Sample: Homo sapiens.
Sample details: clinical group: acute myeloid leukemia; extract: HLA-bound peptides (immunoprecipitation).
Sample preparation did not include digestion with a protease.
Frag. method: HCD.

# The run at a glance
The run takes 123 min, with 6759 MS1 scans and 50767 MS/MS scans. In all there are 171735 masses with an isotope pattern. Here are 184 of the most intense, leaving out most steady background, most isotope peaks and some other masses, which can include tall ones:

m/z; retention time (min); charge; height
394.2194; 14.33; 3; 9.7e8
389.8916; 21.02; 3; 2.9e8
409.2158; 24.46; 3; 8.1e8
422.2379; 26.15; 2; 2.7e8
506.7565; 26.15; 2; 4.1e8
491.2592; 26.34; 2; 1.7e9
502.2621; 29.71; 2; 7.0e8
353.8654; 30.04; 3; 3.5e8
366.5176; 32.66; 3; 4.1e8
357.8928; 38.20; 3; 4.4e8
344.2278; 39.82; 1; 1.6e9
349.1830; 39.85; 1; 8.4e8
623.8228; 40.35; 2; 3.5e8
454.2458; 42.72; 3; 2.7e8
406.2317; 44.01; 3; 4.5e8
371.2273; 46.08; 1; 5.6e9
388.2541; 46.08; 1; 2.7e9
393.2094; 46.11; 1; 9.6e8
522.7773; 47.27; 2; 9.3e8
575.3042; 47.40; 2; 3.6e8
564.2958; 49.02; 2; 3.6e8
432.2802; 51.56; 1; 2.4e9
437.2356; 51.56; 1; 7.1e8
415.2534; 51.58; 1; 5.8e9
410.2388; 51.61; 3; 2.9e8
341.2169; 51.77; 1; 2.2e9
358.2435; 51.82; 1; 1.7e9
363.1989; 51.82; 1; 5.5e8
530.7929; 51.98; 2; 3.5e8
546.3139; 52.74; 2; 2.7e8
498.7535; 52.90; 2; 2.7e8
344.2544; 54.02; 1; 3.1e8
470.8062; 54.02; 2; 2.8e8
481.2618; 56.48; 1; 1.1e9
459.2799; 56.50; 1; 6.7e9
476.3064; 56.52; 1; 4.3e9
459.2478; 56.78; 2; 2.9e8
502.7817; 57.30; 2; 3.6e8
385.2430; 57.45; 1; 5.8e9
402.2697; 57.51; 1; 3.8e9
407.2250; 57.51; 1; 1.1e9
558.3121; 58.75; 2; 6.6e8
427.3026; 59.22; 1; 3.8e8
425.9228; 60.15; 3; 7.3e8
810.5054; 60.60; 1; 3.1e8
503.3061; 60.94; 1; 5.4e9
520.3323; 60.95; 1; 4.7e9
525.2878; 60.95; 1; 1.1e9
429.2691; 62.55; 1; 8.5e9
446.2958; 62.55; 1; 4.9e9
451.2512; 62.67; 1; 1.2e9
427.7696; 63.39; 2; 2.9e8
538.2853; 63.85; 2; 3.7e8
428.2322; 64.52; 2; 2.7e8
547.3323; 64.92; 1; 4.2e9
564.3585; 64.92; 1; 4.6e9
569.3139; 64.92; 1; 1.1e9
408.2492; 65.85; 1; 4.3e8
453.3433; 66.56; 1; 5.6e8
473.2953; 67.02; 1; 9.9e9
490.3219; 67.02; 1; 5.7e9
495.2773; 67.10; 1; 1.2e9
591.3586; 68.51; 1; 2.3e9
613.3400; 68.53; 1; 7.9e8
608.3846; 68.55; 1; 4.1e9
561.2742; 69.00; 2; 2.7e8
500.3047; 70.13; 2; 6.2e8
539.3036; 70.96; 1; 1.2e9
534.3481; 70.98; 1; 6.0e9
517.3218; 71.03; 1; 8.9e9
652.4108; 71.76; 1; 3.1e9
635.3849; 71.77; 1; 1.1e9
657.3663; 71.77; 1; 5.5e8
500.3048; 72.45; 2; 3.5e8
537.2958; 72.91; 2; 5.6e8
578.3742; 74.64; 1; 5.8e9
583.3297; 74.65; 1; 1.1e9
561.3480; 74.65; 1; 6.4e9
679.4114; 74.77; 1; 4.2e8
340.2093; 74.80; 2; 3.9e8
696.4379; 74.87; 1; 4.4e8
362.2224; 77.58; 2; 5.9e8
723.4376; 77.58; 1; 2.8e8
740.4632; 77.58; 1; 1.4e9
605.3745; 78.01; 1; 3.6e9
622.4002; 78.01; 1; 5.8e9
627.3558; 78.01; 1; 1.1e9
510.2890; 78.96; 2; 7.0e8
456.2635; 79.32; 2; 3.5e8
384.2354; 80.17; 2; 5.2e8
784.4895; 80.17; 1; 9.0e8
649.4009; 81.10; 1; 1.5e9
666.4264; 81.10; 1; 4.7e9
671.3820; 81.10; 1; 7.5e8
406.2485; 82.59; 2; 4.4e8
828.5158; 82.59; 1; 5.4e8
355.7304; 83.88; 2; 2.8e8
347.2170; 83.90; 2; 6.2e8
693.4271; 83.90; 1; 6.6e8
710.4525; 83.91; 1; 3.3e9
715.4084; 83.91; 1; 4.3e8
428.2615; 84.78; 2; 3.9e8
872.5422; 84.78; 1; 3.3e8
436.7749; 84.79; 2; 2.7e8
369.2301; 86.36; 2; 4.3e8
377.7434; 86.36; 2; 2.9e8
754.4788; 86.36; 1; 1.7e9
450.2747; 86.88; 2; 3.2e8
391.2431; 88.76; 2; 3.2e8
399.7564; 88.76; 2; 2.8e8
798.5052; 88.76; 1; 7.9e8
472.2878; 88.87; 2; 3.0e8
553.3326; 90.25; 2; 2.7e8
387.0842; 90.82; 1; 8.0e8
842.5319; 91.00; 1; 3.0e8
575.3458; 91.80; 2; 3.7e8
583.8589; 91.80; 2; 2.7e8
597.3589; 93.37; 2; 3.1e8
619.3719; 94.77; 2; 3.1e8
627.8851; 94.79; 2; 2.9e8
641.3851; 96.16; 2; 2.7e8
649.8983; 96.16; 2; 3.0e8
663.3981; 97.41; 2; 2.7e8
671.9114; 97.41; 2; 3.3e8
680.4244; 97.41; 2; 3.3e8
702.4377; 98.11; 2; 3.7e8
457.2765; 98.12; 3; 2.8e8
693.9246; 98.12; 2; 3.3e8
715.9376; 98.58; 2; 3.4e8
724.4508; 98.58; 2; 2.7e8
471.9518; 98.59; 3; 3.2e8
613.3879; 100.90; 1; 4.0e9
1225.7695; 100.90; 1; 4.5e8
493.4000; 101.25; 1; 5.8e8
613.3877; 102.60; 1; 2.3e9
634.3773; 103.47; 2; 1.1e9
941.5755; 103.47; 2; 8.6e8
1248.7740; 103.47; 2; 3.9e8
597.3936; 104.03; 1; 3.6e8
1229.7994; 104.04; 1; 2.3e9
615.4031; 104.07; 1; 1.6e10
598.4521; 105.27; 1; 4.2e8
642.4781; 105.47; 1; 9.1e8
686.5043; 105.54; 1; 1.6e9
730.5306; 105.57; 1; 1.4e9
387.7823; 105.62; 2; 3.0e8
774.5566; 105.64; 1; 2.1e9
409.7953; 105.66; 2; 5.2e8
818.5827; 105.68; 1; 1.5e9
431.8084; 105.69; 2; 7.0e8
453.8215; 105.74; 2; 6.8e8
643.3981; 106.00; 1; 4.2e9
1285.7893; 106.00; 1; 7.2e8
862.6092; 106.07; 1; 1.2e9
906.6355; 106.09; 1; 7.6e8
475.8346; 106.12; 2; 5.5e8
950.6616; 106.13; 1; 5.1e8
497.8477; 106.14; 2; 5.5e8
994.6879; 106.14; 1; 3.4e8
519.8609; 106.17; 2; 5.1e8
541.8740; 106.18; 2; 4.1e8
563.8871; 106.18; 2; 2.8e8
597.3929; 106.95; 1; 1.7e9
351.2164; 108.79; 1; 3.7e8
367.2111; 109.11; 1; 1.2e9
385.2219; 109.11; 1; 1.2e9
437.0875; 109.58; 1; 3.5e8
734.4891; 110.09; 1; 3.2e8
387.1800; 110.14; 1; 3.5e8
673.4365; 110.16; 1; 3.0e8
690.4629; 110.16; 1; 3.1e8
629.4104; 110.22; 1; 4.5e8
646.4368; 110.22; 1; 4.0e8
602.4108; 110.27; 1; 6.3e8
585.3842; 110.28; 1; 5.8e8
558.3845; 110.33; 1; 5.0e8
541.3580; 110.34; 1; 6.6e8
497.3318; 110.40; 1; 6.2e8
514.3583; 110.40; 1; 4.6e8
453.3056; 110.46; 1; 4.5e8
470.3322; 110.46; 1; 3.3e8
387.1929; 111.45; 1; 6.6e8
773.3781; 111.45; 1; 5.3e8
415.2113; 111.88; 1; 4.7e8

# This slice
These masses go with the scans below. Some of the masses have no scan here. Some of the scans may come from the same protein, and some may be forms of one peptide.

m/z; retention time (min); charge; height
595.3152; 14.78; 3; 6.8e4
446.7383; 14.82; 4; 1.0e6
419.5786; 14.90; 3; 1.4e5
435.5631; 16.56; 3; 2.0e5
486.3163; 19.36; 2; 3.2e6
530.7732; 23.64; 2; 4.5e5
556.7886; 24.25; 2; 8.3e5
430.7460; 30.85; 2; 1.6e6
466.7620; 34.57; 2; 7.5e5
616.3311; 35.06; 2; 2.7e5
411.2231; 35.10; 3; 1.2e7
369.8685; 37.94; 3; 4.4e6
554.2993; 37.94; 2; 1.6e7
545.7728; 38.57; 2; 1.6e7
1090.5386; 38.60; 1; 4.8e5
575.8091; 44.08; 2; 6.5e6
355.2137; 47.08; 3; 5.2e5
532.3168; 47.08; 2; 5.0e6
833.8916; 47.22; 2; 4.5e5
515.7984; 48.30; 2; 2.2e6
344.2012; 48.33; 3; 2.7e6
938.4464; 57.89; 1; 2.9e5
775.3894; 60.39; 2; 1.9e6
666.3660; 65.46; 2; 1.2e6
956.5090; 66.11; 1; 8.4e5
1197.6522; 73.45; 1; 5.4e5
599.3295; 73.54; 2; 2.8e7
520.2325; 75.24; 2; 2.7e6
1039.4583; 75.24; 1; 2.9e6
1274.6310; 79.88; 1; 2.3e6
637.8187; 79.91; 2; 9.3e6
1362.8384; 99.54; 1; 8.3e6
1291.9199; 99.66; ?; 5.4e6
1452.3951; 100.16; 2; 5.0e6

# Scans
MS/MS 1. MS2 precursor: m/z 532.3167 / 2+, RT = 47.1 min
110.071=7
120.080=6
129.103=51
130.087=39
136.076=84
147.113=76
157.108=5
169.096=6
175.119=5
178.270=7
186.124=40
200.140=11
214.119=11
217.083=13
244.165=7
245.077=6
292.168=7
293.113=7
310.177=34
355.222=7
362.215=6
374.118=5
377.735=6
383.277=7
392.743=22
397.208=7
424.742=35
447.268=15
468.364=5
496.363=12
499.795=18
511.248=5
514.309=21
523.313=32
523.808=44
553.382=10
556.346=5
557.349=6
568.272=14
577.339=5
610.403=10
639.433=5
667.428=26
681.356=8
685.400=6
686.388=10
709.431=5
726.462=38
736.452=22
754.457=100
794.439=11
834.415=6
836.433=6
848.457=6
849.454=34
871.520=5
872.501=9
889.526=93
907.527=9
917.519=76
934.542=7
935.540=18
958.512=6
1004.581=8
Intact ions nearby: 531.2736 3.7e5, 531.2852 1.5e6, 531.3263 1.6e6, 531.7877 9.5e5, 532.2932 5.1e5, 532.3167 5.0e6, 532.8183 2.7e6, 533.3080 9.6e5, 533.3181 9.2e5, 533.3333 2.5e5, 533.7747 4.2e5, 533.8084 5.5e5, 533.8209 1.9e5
Proposed peptides:
  RLLLGGGSYK, very high
From: Zinc finger protein Gfi-1 (GFI1, Q99684)
Annotation:
129.103 → y1-H2O
130.087 → y1-NH3
136.076 → immonium Y
147.113 → y1
292.168 → y2-H2O
310.177 → y2
377.735 → b8^2
383.277 → b3
397.208 → y3
468.364 → a4
496.363 → b4
511.248 → y5
523.313 → parent-H2O^2
523.808 → parent-NH3^2
553.382 → b5
568.272 → y6
610.403 → b6
639.433 → a7
667.428 → b7
681.356 → y7
726.462 → a8
736.452 → b8-H2O
754.457 → b8
794.439 → y8
889.526 → a9
907.527 → y9
917.519 → b9

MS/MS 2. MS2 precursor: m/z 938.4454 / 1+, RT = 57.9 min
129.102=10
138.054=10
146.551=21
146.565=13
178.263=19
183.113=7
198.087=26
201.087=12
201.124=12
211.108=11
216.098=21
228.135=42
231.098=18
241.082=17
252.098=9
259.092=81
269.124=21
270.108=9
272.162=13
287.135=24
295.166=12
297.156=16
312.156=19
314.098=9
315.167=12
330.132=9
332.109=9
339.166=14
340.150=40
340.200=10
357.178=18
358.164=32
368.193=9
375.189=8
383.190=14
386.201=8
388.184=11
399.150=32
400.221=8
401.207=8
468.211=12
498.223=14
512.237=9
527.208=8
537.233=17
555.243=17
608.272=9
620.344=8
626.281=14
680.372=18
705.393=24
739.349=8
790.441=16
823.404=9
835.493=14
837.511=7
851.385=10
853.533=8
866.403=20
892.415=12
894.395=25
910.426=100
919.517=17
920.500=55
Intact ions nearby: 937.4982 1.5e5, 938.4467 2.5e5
Proposed peptides:
  EEVQSALY, high
From: Kinesin-like protein KIF15 (KIF15, Q9NS87)
Annotation:
231.098 → a2
259.092 → b2
295.166 → y2
358.164 → b3
468.211 → b4-H2O
555.243 → b5-H2O
626.281 → b6-H2O
680.372 → y6
739.349 → b7-H2O

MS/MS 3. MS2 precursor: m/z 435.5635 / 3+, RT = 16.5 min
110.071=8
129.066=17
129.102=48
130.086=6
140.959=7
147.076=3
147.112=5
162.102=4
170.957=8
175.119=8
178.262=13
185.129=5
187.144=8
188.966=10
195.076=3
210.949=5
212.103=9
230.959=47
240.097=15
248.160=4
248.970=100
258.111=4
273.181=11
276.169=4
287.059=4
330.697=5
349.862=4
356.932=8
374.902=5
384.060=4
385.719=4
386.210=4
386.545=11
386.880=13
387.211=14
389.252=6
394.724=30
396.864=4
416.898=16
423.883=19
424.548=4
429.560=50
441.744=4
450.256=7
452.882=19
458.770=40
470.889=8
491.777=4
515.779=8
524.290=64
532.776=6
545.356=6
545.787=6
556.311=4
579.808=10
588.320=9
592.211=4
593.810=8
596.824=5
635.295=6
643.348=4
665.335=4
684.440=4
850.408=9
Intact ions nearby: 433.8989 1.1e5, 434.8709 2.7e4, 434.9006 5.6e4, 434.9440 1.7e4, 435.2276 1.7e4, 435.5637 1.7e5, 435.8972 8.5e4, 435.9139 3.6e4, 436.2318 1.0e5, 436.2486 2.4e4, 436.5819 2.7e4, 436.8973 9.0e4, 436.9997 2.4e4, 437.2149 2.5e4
Proposed peptides:
  EQMKQDRITR, very high
From: Polyadenylate-binding protein 1 (PABPC1, P11940) (or a close relative)
Annotation:
175.119 → y1
240.097 → b2-H2O
258.111 → b2
273.181 → y4^2
276.169 → y2
330.697 → y5^2
349.862 → y8^3
385.719 → y6-H2O^2
386.210 → y6-NH3^2
389.252 → y3
394.724 → y6^2
429.560 → parent-H2O^3
450.256 → y7-NH3^2
458.770 → y7^2
515.779 → y8-NH3^2
524.290 → y8^2
545.356 → y4
579.808 → y9-NH3^2
588.320 → y9^2
643.348 → y5-NH3

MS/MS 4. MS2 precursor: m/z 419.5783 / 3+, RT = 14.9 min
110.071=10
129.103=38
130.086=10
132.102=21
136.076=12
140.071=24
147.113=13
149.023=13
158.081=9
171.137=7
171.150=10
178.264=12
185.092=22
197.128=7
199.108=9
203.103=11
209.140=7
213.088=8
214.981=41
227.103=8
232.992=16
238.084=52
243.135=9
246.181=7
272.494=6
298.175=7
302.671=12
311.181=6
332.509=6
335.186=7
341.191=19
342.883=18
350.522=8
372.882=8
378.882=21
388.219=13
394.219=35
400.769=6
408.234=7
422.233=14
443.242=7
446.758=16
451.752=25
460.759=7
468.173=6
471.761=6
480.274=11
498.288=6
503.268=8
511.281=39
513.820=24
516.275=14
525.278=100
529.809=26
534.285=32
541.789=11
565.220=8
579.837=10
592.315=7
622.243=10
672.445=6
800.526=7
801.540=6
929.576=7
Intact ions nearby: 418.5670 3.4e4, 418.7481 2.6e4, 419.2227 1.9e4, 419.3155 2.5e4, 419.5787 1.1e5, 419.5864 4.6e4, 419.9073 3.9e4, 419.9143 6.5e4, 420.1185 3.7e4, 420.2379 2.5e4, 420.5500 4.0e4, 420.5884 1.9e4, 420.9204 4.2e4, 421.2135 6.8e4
Proposed peptides:
  ETPEKANKIVK, high
From: Nucleolar protein 58 (NOP58, Q9Y2X3)
Annotation:
129.103 → y1-H2O
130.086 → y1-NH3
147.113 → y1
203.103 → a2
213.088 → b2-H2O
246.181 → y2
342.883 → y9^3
400.769 → y7^2
513.820 → y9^2
672.445 → y6
800.526 → y7
929.576 → y8

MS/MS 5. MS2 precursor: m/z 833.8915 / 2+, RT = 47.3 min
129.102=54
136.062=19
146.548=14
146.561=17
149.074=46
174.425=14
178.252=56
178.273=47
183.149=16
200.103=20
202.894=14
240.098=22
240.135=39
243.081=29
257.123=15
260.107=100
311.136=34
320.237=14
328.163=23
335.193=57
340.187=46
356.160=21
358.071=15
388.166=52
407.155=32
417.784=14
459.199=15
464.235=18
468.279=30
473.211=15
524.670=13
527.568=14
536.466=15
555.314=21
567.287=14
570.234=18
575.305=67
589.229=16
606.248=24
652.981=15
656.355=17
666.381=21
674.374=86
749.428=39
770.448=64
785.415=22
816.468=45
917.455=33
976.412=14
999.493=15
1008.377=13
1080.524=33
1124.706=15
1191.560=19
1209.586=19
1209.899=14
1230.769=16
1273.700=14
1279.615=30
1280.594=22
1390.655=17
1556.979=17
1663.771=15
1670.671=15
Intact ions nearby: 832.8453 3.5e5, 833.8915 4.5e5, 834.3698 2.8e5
Proposed peptides:
  MQQAQYDQPLEKST, very high
From: A-kinase anchor protein 10, mitochondrial (AKAP10, O43572)
Annotation:
243.081 → b2-NH3
260.107 → b2
328.163 → internal-QQA
335.193 → y3
340.187 → internal-PLE
388.166 → b3
407.155 → internal-QYD
459.199 → b4
464.235 → y4
468.279 → internal-PLEK
555.314 → internal-PLEKS
570.234 → b5-NH3
656.355 → y6-H2O
674.374 → y6
917.455 → y8
1080.524 → y9
1191.560 → y10-NH3
1279.615 → y11
1390.655 → y12-NH3

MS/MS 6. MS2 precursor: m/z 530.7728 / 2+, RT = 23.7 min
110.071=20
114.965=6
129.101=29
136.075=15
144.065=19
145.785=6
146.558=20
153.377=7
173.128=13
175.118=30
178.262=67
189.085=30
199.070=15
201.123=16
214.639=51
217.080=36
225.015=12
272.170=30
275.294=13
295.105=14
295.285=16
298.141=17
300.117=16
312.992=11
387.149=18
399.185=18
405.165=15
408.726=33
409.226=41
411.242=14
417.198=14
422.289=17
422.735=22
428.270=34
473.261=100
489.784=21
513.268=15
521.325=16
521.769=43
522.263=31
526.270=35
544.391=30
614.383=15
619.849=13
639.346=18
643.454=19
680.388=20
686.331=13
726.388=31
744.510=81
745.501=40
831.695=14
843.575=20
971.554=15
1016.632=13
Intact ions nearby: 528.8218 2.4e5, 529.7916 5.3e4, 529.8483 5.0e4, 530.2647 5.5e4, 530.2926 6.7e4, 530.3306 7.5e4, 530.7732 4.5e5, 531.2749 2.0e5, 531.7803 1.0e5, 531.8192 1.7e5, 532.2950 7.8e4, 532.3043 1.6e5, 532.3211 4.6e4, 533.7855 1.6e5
Proposed peptides:
  DTTSLDRPR, very high
From: RCC1 domain-containing protein 1 (RCCD1, A6NED2)
Annotation:
175.118 → y1
189.085 → a2
199.070 → b2-H2O
217.080 → b2
272.170 → y2
300.117 → b3-H2O
387.149 → b4-H2O
411.242 → y3-NH3
417.198 → internal-TSLD
422.735 → y7^2
428.270 → y3
473.261 → y8^2
521.769 → parent-H2O^2
526.270 → y4-NH3
726.388 → y6-NH3

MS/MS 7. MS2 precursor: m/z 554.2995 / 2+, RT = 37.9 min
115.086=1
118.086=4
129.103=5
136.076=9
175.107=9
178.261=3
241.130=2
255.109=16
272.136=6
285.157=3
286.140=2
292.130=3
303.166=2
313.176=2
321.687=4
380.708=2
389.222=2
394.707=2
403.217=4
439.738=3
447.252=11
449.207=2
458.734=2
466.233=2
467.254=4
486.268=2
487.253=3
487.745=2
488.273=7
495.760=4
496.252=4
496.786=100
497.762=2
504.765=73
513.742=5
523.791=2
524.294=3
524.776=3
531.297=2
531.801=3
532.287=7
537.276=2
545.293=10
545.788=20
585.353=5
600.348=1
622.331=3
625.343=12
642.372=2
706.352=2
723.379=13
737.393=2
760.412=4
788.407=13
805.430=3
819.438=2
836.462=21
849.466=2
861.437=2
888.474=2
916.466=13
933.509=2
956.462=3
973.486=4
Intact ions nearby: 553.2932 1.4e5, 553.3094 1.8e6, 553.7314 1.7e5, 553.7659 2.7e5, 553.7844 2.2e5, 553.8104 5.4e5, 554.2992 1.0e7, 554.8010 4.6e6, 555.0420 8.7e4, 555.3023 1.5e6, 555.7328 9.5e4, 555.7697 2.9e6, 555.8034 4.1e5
Proposed peptides:
  DRITRYQGV, very high
From: Polyadenylate-binding protein 1 (PABPC1, P11940)
Annotation:
118.086 → y1
136.076 → immonium Y
175.107 → y2
255.109 → b2-NH3
272.136 → b2
285.157 → y3-H2O
286.140 → y3-NH3
292.130 → internal-YQ
303.166 → y3
313.176 → b5-NH3^2
321.687 → b5^2
394.707 → b6-NH3^2
403.217 → b6^2
449.207 → y4-NH3
458.734 → b7-NH3^2
466.233 → y4
467.254 → b7^2
486.268 → b4
487.253 → b8-NH3^2
488.273 → y8-NH3^2
495.760 → b8^2
496.786 → y8^2
545.293 → parent-H2O^2
545.788 → parent-NH3^2
622.331 → y5
625.343 → b5-NH3
642.372 → b5
706.352 → y6-NH3
723.379 → y6
788.407 → b6-NH3
805.430 → b6
819.438 → y7-NH3
836.462 → y7
916.466 → b7-NH3
973.486 → b8-NH3

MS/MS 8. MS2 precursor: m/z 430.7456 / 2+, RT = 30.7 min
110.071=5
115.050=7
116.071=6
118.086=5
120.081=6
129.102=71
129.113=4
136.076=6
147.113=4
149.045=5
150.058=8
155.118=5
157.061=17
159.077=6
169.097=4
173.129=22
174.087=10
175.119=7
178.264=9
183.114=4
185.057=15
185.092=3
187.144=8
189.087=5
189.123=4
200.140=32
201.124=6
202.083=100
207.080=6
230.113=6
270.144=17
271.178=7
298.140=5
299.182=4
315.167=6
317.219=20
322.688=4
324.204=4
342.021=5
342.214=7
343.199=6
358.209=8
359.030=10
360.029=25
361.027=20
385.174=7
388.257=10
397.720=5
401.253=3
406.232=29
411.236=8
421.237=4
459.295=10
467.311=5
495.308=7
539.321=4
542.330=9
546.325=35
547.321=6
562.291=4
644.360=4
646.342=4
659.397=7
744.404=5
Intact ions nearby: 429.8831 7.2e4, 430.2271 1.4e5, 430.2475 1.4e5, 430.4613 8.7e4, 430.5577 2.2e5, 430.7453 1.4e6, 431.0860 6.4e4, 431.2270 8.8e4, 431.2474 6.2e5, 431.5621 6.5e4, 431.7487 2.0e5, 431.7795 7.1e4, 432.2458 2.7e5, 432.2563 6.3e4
Proposed peptides:
  SNISAAKAV, very high
From: T-complex protein 1 subunit delta (CCT4, P50991)
Annotation:
118.086 → y1
174.087 → a2
185.057 → b2-NH3
189.123 → y2
202.083 → b2
230.113 → internal-SAA
271.178 → internal-AAK
298.140 → b3-NH3
315.167 → b3
317.219 → y3
342.214 → internal-AAKA
343.199 → internal-ISAA
358.209 → internal-SAAK
385.174 → b4-NH3
388.257 → y4
459.295 → y5
546.325 → y6

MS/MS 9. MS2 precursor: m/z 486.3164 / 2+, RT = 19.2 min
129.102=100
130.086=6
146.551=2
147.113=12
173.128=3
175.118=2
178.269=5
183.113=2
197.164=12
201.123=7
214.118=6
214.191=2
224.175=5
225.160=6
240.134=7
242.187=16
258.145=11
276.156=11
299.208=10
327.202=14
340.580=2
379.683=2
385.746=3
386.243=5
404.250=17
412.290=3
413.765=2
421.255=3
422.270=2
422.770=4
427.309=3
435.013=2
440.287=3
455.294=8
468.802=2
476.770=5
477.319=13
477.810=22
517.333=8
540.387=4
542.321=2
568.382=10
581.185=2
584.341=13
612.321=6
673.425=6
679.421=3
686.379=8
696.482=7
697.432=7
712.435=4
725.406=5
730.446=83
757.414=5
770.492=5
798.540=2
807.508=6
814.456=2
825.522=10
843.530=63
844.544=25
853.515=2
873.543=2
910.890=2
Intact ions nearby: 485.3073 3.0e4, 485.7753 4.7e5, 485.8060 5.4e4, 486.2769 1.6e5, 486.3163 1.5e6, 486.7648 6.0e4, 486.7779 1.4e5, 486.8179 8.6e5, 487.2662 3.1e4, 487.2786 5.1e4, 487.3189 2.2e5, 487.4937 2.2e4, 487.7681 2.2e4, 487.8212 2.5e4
Proposed peptides:
  KLGGVIKEK, very high
From: Nucleolar protein 58 (NOP58, Q9Y2X3)
Annotation:
129.102 → y1-H2O
130.086 → y1-NH3
147.113 → y1
214.118 → internal-GGV
214.191 → a2
224.175 → b2-H2O
225.160 → b2-NH3
242.187 → b2
258.145 → y2-H2O
276.156 → y2
299.208 → b3
327.202 → internal-LGGV
386.243 → y3-H2O
404.250 → y3
422.270 → y8^2
455.294 → b5
517.333 → y4
540.387 → a6
568.382 → b6
673.425 → y6
696.482 → b7
712.435 → y7-H2O
730.446 → y7
807.508 → b8-H2O
825.522 → b8
843.530 → y8

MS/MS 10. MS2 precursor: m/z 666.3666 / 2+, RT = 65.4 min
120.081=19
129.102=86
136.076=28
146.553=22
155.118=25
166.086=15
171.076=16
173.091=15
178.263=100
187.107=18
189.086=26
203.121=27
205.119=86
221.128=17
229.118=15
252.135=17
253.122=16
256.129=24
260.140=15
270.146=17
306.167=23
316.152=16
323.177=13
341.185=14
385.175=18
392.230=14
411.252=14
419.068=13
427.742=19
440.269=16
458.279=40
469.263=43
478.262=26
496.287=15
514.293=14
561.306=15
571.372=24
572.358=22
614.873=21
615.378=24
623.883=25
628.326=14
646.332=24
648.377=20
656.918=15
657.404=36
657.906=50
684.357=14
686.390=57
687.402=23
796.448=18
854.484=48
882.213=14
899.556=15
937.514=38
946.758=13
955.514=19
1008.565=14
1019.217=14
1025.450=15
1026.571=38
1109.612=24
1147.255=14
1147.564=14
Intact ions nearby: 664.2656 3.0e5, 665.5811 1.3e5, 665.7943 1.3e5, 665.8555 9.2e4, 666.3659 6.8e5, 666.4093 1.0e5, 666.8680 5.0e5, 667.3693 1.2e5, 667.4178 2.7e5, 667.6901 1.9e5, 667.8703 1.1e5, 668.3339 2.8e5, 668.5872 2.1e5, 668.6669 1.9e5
Proposed peptides:
  VMKVIDPATATSV, very high
From: T-complex protein 1 subunit delta (CCT4, P50991)
Annotation:
187.107 → y2-H2O
203.121 → a2
205.119 → y2
252.135 → internal-PAT-H2O
270.146 → internal-PAT
306.167 → y3
341.185 → internal-PATA
385.175 → internal-DPAT
392.230 → b7^2
427.742 → b8^2
440.269 → b4-H2O
458.279 → b4
469.263 → b9-H2O^2
478.262 → b9^2
571.372 → b5
628.326 → y7-H2O
646.332 → y7
686.390 → b6
854.484 → b8
937.514 → b9-H2O
955.514 → b9
1008.565 → b10-H2O
1026.571 → b10
1109.612 → b11-H2O

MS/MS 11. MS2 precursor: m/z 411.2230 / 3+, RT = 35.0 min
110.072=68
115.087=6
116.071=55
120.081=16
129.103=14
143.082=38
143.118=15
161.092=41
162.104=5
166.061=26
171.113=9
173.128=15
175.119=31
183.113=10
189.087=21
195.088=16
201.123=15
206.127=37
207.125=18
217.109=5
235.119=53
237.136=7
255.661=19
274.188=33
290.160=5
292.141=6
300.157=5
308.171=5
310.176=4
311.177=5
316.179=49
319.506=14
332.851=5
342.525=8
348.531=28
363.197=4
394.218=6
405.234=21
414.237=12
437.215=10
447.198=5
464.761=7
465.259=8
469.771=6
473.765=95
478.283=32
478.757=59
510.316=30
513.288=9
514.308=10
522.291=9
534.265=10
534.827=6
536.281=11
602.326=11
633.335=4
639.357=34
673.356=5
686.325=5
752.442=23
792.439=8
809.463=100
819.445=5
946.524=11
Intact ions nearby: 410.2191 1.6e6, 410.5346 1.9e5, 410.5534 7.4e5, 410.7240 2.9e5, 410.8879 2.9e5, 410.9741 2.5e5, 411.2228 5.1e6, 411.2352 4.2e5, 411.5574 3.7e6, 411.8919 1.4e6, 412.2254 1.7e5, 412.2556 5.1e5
Proposed peptides:
  STPHGLEVHVR, very high
From: Zinc finger protein Gfi-1 (GFI1, Q99684) (or a close relative)
Annotation:
110.072 → immonium H
143.118 → internal-GL-CO
161.092 → a2
171.113 → internal-GL
175.119 → y1
189.087 → b2
195.088 → internal-HG
206.127 → y3^2
207.125 → internal-PH-CO
235.119 → internal-PH
237.136 → internal-VH
255.661 → y4^2
274.188 → y2
292.141 → internal-PHG
300.157 → internal-GLE
308.171 → internal-HGL
311.177 → y5-H2O^2
316.179 → y8^3
348.531 → y9^3
394.218 → y3-NH3
405.234 → y7^2
437.215 → internal-HGLE
464.761 → y8-H2O^2
465.259 → y8-H2O^2+i
473.765 → y8^2
510.316 → y4
513.288 → y9-H2O^2
522.291 → y9^2
534.265 → internal-PHGLE
633.335 → internal-PHGLEV
639.357 → y5
752.442 → y6
792.439 → y7-NH3
809.463 → y7
946.524 → y8

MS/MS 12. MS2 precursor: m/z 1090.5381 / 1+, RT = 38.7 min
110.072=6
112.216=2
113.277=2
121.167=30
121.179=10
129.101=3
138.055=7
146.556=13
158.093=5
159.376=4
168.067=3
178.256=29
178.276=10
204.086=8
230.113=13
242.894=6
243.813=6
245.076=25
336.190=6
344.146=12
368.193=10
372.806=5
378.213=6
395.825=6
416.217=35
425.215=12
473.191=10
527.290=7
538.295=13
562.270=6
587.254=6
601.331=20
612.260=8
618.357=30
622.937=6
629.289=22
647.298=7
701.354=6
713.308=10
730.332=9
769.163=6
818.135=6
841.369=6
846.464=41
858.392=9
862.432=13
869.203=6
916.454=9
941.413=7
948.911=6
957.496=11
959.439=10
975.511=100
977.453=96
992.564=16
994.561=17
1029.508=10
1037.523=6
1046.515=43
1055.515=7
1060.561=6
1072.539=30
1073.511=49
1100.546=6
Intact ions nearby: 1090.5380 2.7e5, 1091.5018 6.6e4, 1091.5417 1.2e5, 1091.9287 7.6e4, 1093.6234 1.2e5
Proposed peptides:
  DEVERTQTL, very high
From: Kinesin-like protein KIF15 (KIF15, Q9NS87)
Annotation:
230.113 → internal-TQ
245.076 → b2
344.146 → b3
473.191 → b4
601.331 → y5-NH3
612.260 → b5-NH3
618.357 → y5
629.289 → b5
713.308 → b6-NH3
730.332 → b6
841.369 → b7-NH3
846.464 → y7
858.392 → b7
957.496 → y8-H2O
959.439 → b8
975.511 → y8
1072.539 → parent-H2O
1073.511 → parent-NH3

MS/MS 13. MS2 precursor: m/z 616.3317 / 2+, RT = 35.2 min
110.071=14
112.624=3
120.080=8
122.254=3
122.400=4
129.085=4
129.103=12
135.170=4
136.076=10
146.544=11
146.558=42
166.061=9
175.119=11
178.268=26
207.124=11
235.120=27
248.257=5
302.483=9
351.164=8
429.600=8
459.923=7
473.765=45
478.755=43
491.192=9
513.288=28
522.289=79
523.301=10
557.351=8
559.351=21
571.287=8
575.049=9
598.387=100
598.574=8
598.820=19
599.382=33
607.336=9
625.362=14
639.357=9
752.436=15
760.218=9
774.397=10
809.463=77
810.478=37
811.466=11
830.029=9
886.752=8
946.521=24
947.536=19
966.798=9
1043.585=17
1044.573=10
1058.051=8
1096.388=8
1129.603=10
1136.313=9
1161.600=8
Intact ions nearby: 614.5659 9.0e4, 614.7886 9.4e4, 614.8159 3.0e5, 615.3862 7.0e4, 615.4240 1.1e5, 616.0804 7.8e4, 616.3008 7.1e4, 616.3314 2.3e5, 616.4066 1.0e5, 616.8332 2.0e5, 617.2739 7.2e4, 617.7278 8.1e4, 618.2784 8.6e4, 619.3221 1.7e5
The same neutral mass as scan 11, in a different charge state and at about the same time. The peaks in common include that scan's y1, y5, y6, y7, y8, y8^2 and y9^2.
Proposed peptides:
  STPHGLEVHVR, very high
From: Zinc finger protein Gfi-1 (GFI1, Q99684) (or a close relative)
Annotation:
110.071 → immonium H
175.119 → y1
473.765 → y8^2
513.288 → y9-H2O^2
522.289 → y9^2
639.357 → y5
752.436 → y6
809.463 → y7
946.521 → y8

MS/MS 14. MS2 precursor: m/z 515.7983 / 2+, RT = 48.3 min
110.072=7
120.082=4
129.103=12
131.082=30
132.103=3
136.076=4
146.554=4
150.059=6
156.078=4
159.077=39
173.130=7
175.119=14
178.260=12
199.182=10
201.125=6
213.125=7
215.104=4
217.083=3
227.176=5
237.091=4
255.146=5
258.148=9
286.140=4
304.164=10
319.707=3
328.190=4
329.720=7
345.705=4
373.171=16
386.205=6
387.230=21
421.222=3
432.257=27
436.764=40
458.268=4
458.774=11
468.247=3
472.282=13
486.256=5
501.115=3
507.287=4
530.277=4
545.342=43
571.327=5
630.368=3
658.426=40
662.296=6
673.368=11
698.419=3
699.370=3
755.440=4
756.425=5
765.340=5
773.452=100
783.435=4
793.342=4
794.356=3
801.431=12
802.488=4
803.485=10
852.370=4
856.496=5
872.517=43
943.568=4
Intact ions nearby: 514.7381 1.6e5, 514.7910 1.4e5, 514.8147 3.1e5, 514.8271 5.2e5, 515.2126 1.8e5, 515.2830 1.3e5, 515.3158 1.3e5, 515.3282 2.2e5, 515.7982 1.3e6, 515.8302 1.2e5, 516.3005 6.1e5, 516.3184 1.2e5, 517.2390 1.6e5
Proposed peptides:
  SAVDLIKER, very high
From: Mitochondrial fission regulator 1 (MTFR1, Q15390)
Annotation:
131.082 → a2
159.077 → b2
175.119 → y1
199.182 → internal-LI-CO
215.104 → internal-VD
227.176 → internal-LI
258.148 → b3
286.140 → internal-AVD
304.164 → y2
328.190 → internal-VDL
329.720 → y5^2
373.171 → b4
387.230 → y6^2
432.257 → y3
436.764 → y7^2
468.247 → b5-H2O
472.282 → y8^2
486.256 → b5
507.287 → parent-NH3^2
545.342 → y4
658.426 → y5
755.440 → y6-H2O
756.425 → y6-NH3
773.452 → y6
872.517 → y7

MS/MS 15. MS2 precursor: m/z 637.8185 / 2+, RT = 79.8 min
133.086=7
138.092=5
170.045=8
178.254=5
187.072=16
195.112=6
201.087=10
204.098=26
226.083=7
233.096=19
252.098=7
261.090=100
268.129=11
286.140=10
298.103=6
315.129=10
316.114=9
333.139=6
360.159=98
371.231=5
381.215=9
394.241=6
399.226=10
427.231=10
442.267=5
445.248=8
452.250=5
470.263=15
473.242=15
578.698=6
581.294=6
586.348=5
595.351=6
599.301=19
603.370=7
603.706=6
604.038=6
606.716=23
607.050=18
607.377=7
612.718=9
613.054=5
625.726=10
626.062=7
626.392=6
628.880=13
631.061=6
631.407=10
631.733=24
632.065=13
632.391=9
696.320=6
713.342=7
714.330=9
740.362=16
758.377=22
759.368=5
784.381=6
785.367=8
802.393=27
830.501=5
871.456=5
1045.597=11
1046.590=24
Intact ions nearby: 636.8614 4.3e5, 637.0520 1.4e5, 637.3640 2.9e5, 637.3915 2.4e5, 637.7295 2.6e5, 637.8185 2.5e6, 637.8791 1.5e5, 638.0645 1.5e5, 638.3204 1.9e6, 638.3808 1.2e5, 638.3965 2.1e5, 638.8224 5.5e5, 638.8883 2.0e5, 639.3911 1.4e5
Proposed peptides:
  MEVIPSTLAENA, very high
From: T-complex protein 1 subunit delta (CCT4, P50991)
Annotation:
187.072 → y2-NH3
201.087 → internal-AE
204.098 → y2
233.096 → a2
261.090 → b2
268.129 → internal-PST-H2O
286.140 → internal-PST
315.129 → y3-H2O
316.114 → y3-NH3
333.139 → y3
360.159 → b3
399.226 → internal-IPST
445.248 → a4
470.263 → internal-PSTLA
473.242 → b4
599.301 → internal-PSTLAE
740.362 → b7-H2O
758.377 → b7
784.381 → y8-H2O
785.367 → y8-NH3
802.393 → y8
871.456 → b8

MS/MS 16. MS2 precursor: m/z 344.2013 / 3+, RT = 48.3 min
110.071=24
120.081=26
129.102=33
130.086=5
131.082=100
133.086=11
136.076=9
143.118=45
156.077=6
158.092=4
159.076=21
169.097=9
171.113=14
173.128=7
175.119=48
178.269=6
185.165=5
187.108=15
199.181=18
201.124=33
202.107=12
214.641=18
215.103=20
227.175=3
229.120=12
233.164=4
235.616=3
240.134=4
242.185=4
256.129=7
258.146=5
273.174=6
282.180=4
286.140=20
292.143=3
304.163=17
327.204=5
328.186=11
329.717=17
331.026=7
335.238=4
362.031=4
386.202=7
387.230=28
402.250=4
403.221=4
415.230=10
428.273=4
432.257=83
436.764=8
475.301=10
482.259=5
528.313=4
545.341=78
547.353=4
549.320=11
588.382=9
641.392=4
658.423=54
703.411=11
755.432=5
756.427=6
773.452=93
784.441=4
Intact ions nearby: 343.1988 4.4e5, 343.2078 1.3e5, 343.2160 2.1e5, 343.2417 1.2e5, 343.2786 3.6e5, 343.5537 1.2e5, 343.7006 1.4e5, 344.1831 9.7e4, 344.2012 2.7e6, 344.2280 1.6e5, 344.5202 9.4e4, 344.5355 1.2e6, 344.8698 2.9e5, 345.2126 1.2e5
The same neutral mass as scan 14, in a different charge state and at about the same time. The peaks in common include scan 14's y2, y3, y4, y5, y5^2, y6, y6^2 and y7^2.
Proposed peptides:
  SAVDLIKER, very high
From: Mitochondrial fission regulator 1 (MTFR1, Q15390)
Annotation:
131.082 → a2
143.118 → internal-AV-CO
158.092 → y1-NH3
159.076 → b2
171.113 → internal-AV
175.119 → y1
187.108 → internal-VD-CO
199.181 → internal-LI-CO
201.124 → internal-DL-CO
215.103 → internal-VD
227.175 → internal-LI
229.120 → internal-DL
240.134 → b3-H2O
242.185 → internal-IK
258.146 → b3
273.174 → y4^2
286.140 → internal-AVD
304.163 → y2
328.186 → internal-VDL
329.717 → y5^2
387.230 → y6^2
415.230 → y3-NH3
432.257 → y3
436.764 → y7^2
528.313 → y4-NH3
545.341 → y4
641.392 → y5-NH3
658.423 → y5
756.427 → y6-NH3
773.452 → y6

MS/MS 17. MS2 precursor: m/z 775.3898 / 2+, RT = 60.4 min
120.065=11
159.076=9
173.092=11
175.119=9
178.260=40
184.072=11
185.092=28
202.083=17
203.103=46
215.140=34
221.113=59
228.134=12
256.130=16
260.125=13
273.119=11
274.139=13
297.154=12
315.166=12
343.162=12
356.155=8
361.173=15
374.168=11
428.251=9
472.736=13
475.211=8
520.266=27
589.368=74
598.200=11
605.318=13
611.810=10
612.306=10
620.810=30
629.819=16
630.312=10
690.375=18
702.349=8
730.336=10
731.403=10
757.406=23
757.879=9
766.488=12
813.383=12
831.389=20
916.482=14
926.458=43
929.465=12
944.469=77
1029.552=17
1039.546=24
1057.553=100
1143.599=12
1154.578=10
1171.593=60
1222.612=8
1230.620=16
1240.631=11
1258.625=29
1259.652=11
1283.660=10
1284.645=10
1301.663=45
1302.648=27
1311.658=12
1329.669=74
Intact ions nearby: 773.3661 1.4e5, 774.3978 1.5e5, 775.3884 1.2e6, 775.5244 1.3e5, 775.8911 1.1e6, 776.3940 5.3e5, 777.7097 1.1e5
Proposed peptides:
  ELSDRETLLNSATT, very high
From: T-complex protein 1 subunit delta (CCT4, P50991)
Annotation:
120.065 → y1
159.076 → internal-SA
173.092 → internal-AT
184.072 → internal-NS-H2O
202.083 → internal-NS
203.103 → y2-H2O
215.140 → a2
221.113 → y2
228.134 → internal-LN
260.125 → internal-SAT
273.119 → internal-NSA
274.139 → y3-H2O
297.154 → internal-LNS-H2O
315.166 → internal-LNS
361.173 → y4-H2O
374.168 → internal-NSAT
428.251 → internal-LLNS
472.736 → b8^2
475.211 → y5-H2O
620.810 → b11-H2O^2
629.819 → b11^2
702.349 → y13-NH3^2
730.336 → b6
831.389 → b7
926.458 → b8-H2O
944.469 → b8
1029.552 → a9
1039.546 → b9-H2O
1057.553 → b9
1143.599 → a10
1154.578 → b10-NH3
1171.593 → b10
1258.625 → b11
1301.663 → a12
1311.658 → b12-H2O
1329.669 → b12

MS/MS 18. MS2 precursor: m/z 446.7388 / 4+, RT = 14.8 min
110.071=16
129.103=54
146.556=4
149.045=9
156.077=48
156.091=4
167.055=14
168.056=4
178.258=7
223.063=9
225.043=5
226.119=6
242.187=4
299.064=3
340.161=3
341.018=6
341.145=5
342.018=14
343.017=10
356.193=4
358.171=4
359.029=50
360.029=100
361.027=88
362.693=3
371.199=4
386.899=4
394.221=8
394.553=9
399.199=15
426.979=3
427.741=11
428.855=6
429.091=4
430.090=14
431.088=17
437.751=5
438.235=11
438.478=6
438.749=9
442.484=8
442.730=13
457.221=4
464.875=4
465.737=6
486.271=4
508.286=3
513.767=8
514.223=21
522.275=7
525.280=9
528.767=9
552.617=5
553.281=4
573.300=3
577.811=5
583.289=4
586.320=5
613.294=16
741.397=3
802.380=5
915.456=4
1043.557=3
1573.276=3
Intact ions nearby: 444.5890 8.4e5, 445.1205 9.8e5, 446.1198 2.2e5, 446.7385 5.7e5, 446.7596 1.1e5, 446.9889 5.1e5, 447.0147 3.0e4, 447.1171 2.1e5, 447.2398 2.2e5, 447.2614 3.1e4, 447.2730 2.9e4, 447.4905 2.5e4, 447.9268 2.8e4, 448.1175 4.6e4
Proposed peptides:
  KNDKNKSDLKVDSGVH, very high
From: Histone deacetylase complex subunit SAP30 (SAP30, O75446)
Annotation:
110.071 → immonium H
156.077 → y1
226.119 → b2-NH3
340.161 → b3-H2O
341.145 → b3-NH3
356.193 → b6-NH3^2
358.171 → b3
371.199 → y7^2
399.199 → y4
427.741 → y8^2
442.484 → parent-NH3^4
442.730 → parent-NH3^4+i
457.221 → b8-NH3^2
465.737 → b8^2
486.271 → b4
513.767 → b9-NH3^2
514.223 → y5
522.275 → b9^2
528.767 → y10^2
552.617 → y15^3
577.811 → b10-NH3^2
583.289 → b5-NH3
586.320 → b10^2
613.294 → y6
741.397 → y7
1043.557 → b9

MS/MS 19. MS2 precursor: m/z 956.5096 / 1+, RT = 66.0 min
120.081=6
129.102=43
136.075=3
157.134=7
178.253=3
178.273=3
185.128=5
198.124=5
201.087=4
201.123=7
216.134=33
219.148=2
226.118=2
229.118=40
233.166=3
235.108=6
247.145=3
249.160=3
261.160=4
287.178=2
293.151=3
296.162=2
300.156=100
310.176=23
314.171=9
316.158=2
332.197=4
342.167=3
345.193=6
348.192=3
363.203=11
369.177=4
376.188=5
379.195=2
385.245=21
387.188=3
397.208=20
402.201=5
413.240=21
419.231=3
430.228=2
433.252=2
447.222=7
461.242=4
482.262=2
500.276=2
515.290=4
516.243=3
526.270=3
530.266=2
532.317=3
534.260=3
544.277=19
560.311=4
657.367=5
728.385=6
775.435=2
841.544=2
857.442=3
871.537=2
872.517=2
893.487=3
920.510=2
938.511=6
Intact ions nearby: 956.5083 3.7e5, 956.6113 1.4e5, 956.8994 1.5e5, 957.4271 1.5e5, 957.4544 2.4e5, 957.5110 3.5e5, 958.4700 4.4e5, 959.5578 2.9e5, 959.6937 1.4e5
Proposed peptides:
  VEAIFSKY, very high
From: Heterogeneous nuclear ribonucleoproteins C1/C2 (HNRNPC, P07910) (or a close relative)
Annotation:
120.081 → immonium F
136.075 → immonium Y
157.134 → internal-AI-CO
185.128 → internal-AI
198.124 → internal-SK-H2O
201.087 → internal-EA
201.123 → a2
216.134 → internal-SK
229.118 → b2
233.166 → internal-IF-CO
235.108 → internal-FS
261.160 → internal-IF
296.162 → internal-EAI-H2O
300.156 → b3
310.176 → y2
314.171 → internal-EAI
332.197 → internal-AIF
345.193 → internal-FSK-H2O
348.192 → internal-IFS
363.203 → internal-FSK
379.195 → y3-H2O
385.245 → a4
397.208 → y3
413.240 → b4
419.231 → internal-AIFS
461.242 → internal-EAIF
526.270 → y4-H2O
532.317 → a5
544.277 → y4
560.311 → b5
657.367 → y5
775.435 → b7
857.442 → y7

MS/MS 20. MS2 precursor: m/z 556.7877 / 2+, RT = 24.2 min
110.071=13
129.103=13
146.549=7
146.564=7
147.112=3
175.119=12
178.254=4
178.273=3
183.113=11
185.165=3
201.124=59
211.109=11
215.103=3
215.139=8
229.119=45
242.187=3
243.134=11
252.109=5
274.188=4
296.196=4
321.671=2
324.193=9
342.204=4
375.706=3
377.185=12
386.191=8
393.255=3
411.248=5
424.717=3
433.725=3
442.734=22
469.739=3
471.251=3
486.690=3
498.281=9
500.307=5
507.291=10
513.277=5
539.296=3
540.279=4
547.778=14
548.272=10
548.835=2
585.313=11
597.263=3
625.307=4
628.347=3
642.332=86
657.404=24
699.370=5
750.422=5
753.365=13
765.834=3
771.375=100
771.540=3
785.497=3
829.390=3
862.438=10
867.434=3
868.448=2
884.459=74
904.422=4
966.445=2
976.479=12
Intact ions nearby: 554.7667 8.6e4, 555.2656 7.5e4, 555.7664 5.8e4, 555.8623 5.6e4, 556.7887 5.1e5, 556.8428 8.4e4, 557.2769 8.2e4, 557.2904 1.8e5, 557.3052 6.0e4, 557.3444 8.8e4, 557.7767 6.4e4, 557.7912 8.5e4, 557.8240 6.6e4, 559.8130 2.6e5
Proposed peptides:
  EVIEGPQNAR, very high
From: Immunoglobulin superfamily member 5 (IGSF5, Q9NSI5)
Annotation:
175.119 → y1
201.124 → a2
211.109 → b2-H2O
215.139 → internal-IE-CO
229.119 → b2
243.134 → internal-IE
321.671 → y6^2
324.193 → b3-H2O
342.204 → b3
377.185 → y7-H2O^2
386.191 → y7^2
433.725 → y8-H2O^2
442.734 → y8^2
471.251 → b4
547.778 → parent-H2O^2
548.272 → parent-NH3^2
585.313 → y5
625.307 → y6-NH3
642.332 → y6
771.375 → y7
884.459 → y8

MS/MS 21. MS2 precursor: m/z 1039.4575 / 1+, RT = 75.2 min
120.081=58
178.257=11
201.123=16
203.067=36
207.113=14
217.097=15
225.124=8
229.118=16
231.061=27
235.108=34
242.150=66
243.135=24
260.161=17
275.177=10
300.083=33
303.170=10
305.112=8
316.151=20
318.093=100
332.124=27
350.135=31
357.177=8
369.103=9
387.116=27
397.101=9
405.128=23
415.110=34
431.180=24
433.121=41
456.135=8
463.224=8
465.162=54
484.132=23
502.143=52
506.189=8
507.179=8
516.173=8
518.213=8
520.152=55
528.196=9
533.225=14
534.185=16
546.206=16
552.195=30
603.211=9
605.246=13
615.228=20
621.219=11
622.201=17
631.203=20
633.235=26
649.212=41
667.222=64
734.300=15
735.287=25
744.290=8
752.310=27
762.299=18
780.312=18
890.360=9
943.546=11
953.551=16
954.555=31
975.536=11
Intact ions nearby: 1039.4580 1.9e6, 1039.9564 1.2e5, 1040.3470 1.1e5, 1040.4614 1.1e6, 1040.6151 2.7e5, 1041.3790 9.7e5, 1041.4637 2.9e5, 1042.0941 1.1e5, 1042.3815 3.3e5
Proposed peptides:
  FSDDSDLQL, very high
From: Importin subunit alpha-7 (KPNA6, O60684)
Annotation:
120.081 → immonium F
207.113 → a2
235.108 → b2
242.150 → y2-H2O
260.161 → y2
300.083 → internal-SDD-H2O
316.151 → internal-SDL
318.093 → internal-SDD
350.135 → b3
357.177 → internal-DLQ
405.128 → internal-SDDS
431.180 → internal-DSDL
433.121 → internal-DDSD
465.162 → b4
534.185 → b5-H2O
552.195 → b5
649.212 → b6-H2O
667.222 → b6
752.310 → a7
762.299 → b7-H2O
780.312 → b7
890.360 → b8-H2O

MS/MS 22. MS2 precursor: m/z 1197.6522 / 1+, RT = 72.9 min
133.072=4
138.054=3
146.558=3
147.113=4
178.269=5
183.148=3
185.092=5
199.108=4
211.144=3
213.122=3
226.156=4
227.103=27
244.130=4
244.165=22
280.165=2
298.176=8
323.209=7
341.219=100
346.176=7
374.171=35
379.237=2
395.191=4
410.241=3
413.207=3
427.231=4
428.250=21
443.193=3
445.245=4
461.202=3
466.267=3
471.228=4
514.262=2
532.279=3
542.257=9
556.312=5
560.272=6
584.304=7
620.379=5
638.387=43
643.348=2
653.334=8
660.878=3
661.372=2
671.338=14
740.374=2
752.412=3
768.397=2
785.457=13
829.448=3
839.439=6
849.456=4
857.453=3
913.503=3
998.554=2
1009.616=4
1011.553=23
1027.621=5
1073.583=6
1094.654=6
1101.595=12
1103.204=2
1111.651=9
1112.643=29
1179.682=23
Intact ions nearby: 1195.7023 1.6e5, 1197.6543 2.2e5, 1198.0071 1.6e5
Proposed peptides:
  SVPEFPLSPPK, very high
From: Stathmin (STMN1, P16949)
Annotation:
147.113 → y1
183.148 → internal-PL-CO
185.092 → internal-SP
199.108 → internal-PE-CO
211.144 → internal-PL
226.156 → y2-H2O
227.103 → internal-PE
244.165 → y2
280.165 → internal-PLS-H2O
298.176 → internal-PLS
323.209 → y3-H2O
341.219 → y3
374.171 → internal-PEF
410.241 → y4-H2O
413.207 → b4
428.250 → y4
445.245 → internal-FPLS
532.279 → a5
542.257 → b5-H2O
560.272 → b5
584.304 → internal-PEFPL
620.379 → y6-H2O
638.387 → y6
671.338 → internal-PEFPLS
785.457 → y7
839.439 → b8-H2O
1011.553 → y9

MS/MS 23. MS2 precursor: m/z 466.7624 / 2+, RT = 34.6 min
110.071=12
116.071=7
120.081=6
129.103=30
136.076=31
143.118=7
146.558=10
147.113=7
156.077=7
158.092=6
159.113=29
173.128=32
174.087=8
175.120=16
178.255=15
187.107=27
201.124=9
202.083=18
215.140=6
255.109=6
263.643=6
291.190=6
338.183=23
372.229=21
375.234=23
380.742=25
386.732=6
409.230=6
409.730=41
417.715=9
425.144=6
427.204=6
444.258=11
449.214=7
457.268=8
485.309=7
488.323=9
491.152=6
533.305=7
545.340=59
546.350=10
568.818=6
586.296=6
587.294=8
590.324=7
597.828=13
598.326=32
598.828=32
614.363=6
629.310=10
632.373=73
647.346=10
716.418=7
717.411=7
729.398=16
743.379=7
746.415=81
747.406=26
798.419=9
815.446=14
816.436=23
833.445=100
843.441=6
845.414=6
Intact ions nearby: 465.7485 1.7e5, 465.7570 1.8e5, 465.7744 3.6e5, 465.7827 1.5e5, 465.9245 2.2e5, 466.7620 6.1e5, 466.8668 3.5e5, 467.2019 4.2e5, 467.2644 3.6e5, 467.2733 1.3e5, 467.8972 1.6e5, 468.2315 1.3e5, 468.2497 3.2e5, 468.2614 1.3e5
Proposed peptides:
  VSNSGITRV, very high
From: T-complex protein 1 subunit delta (CCT4, P50991)
Annotation:
159.113 → a2
174.087 → internal-SN-CO
187.107 → b2
202.083 → internal-SN
215.140 → internal-IT
375.234 → y3
488.323 → y4
545.340 → y5
614.363 → y6-H2O
632.373 → y6
746.415 → y7
833.445 → y8

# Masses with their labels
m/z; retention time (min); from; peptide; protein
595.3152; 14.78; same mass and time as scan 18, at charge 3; KNDKNKSDLKVDSGVH; SAP30
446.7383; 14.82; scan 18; KNDKNKSDLKVDSGVH; SAP30
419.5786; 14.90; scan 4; ETPEKANKIVK; NOP58
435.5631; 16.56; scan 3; EQMKQDRITR; PABPC1 (or a close relative)
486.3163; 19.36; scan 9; KLGGVIKEK; NOP58
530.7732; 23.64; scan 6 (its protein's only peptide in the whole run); DTTSLDRPR; RCCD1 (rests on one peptide)
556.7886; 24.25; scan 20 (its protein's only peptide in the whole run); EVIEGPQNAR; IGSF5 (rests on one peptide)
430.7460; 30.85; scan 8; SNISAAKAV; CCT4
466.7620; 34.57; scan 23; VSNSGITRV; CCT4
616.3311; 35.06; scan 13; STPHGLEVHVR; GFI1 (or a close relative)
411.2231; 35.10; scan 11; STPHGLEVHVR; GFI1 (or a close relative)
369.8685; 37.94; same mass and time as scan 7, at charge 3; DRITRYQGV; PABPC1
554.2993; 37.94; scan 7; DRITRYQGV; PABPC1
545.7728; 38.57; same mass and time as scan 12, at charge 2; DEVERTQTL; KIF15
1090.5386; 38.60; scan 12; DEVERTQTL; KIF15
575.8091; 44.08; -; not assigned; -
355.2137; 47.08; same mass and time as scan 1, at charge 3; RLLLGGGSYK; GFI1
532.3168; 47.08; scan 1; RLLLGGGSYK; GFI1
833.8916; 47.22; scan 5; MQQAQYDQPLEKST; AKAP10
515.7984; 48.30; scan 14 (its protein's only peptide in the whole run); SAVDLIKER; MTFR1 (rests on one peptide)
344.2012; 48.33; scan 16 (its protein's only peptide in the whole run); SAVDLIKER; MTFR1 (rests on one peptide)
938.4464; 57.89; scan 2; EEVQSALY; KIF15
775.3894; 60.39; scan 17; ELSDRETLLNSATT; CCT4
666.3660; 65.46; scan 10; VMKVIDPATATSV; CCT4
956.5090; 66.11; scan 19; VEAIFSKY; HNRNPC (or a close relative)
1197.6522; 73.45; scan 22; SVPEFPLSPPK; STMN1
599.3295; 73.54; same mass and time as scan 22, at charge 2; SVPEFPLSPPK; STMN1
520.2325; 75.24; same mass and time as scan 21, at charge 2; FSDDSDLQL; KPNA6
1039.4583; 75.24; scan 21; FSDDSDLQL; KPNA6
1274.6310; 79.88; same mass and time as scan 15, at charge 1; MEVIPSTLAENA; CCT4
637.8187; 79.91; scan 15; MEVIPSTLAENA; CCT4
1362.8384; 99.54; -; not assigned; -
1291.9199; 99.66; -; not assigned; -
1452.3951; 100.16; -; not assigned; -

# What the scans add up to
- Scans 1, 11 and 13: 2 peptides of Zinc finger protein Gfi-1 (GFI1, Q99684). These scans cover residues 247-256 and 265-275 of its 422 residues. 1 of the peptides could also come from a close relative.
- Scans 2 and 12: 2 peptides of Kinesin-like protein KIF15 (KIF15, Q9NS87). These scans cover residues 1271-1278 and 1289-1297 of its 1388 residues.
- Scans 3 and 7: 2 peptides of Polyadenylate-binding protein 1 (PABPC1, P11940). These scans cover residues 281-294 of its 636 residues. 1 of the peptides could also come from a close relative.
- Scans 4 and 9: 2 peptides of Nucleolar protein 58 (NOP58, Q9Y2X3). These scans cover residues 33-43 and 93-101 of its 529 residues.
- Scans 8, 10, 15, 17 and 23: 5 peptides of T-complex protein 1 subunit delta (CCT4, P50991). These scans cover residues 36-44, 156-169, 191-203, 233-241 and 458-469 of its 539 residues.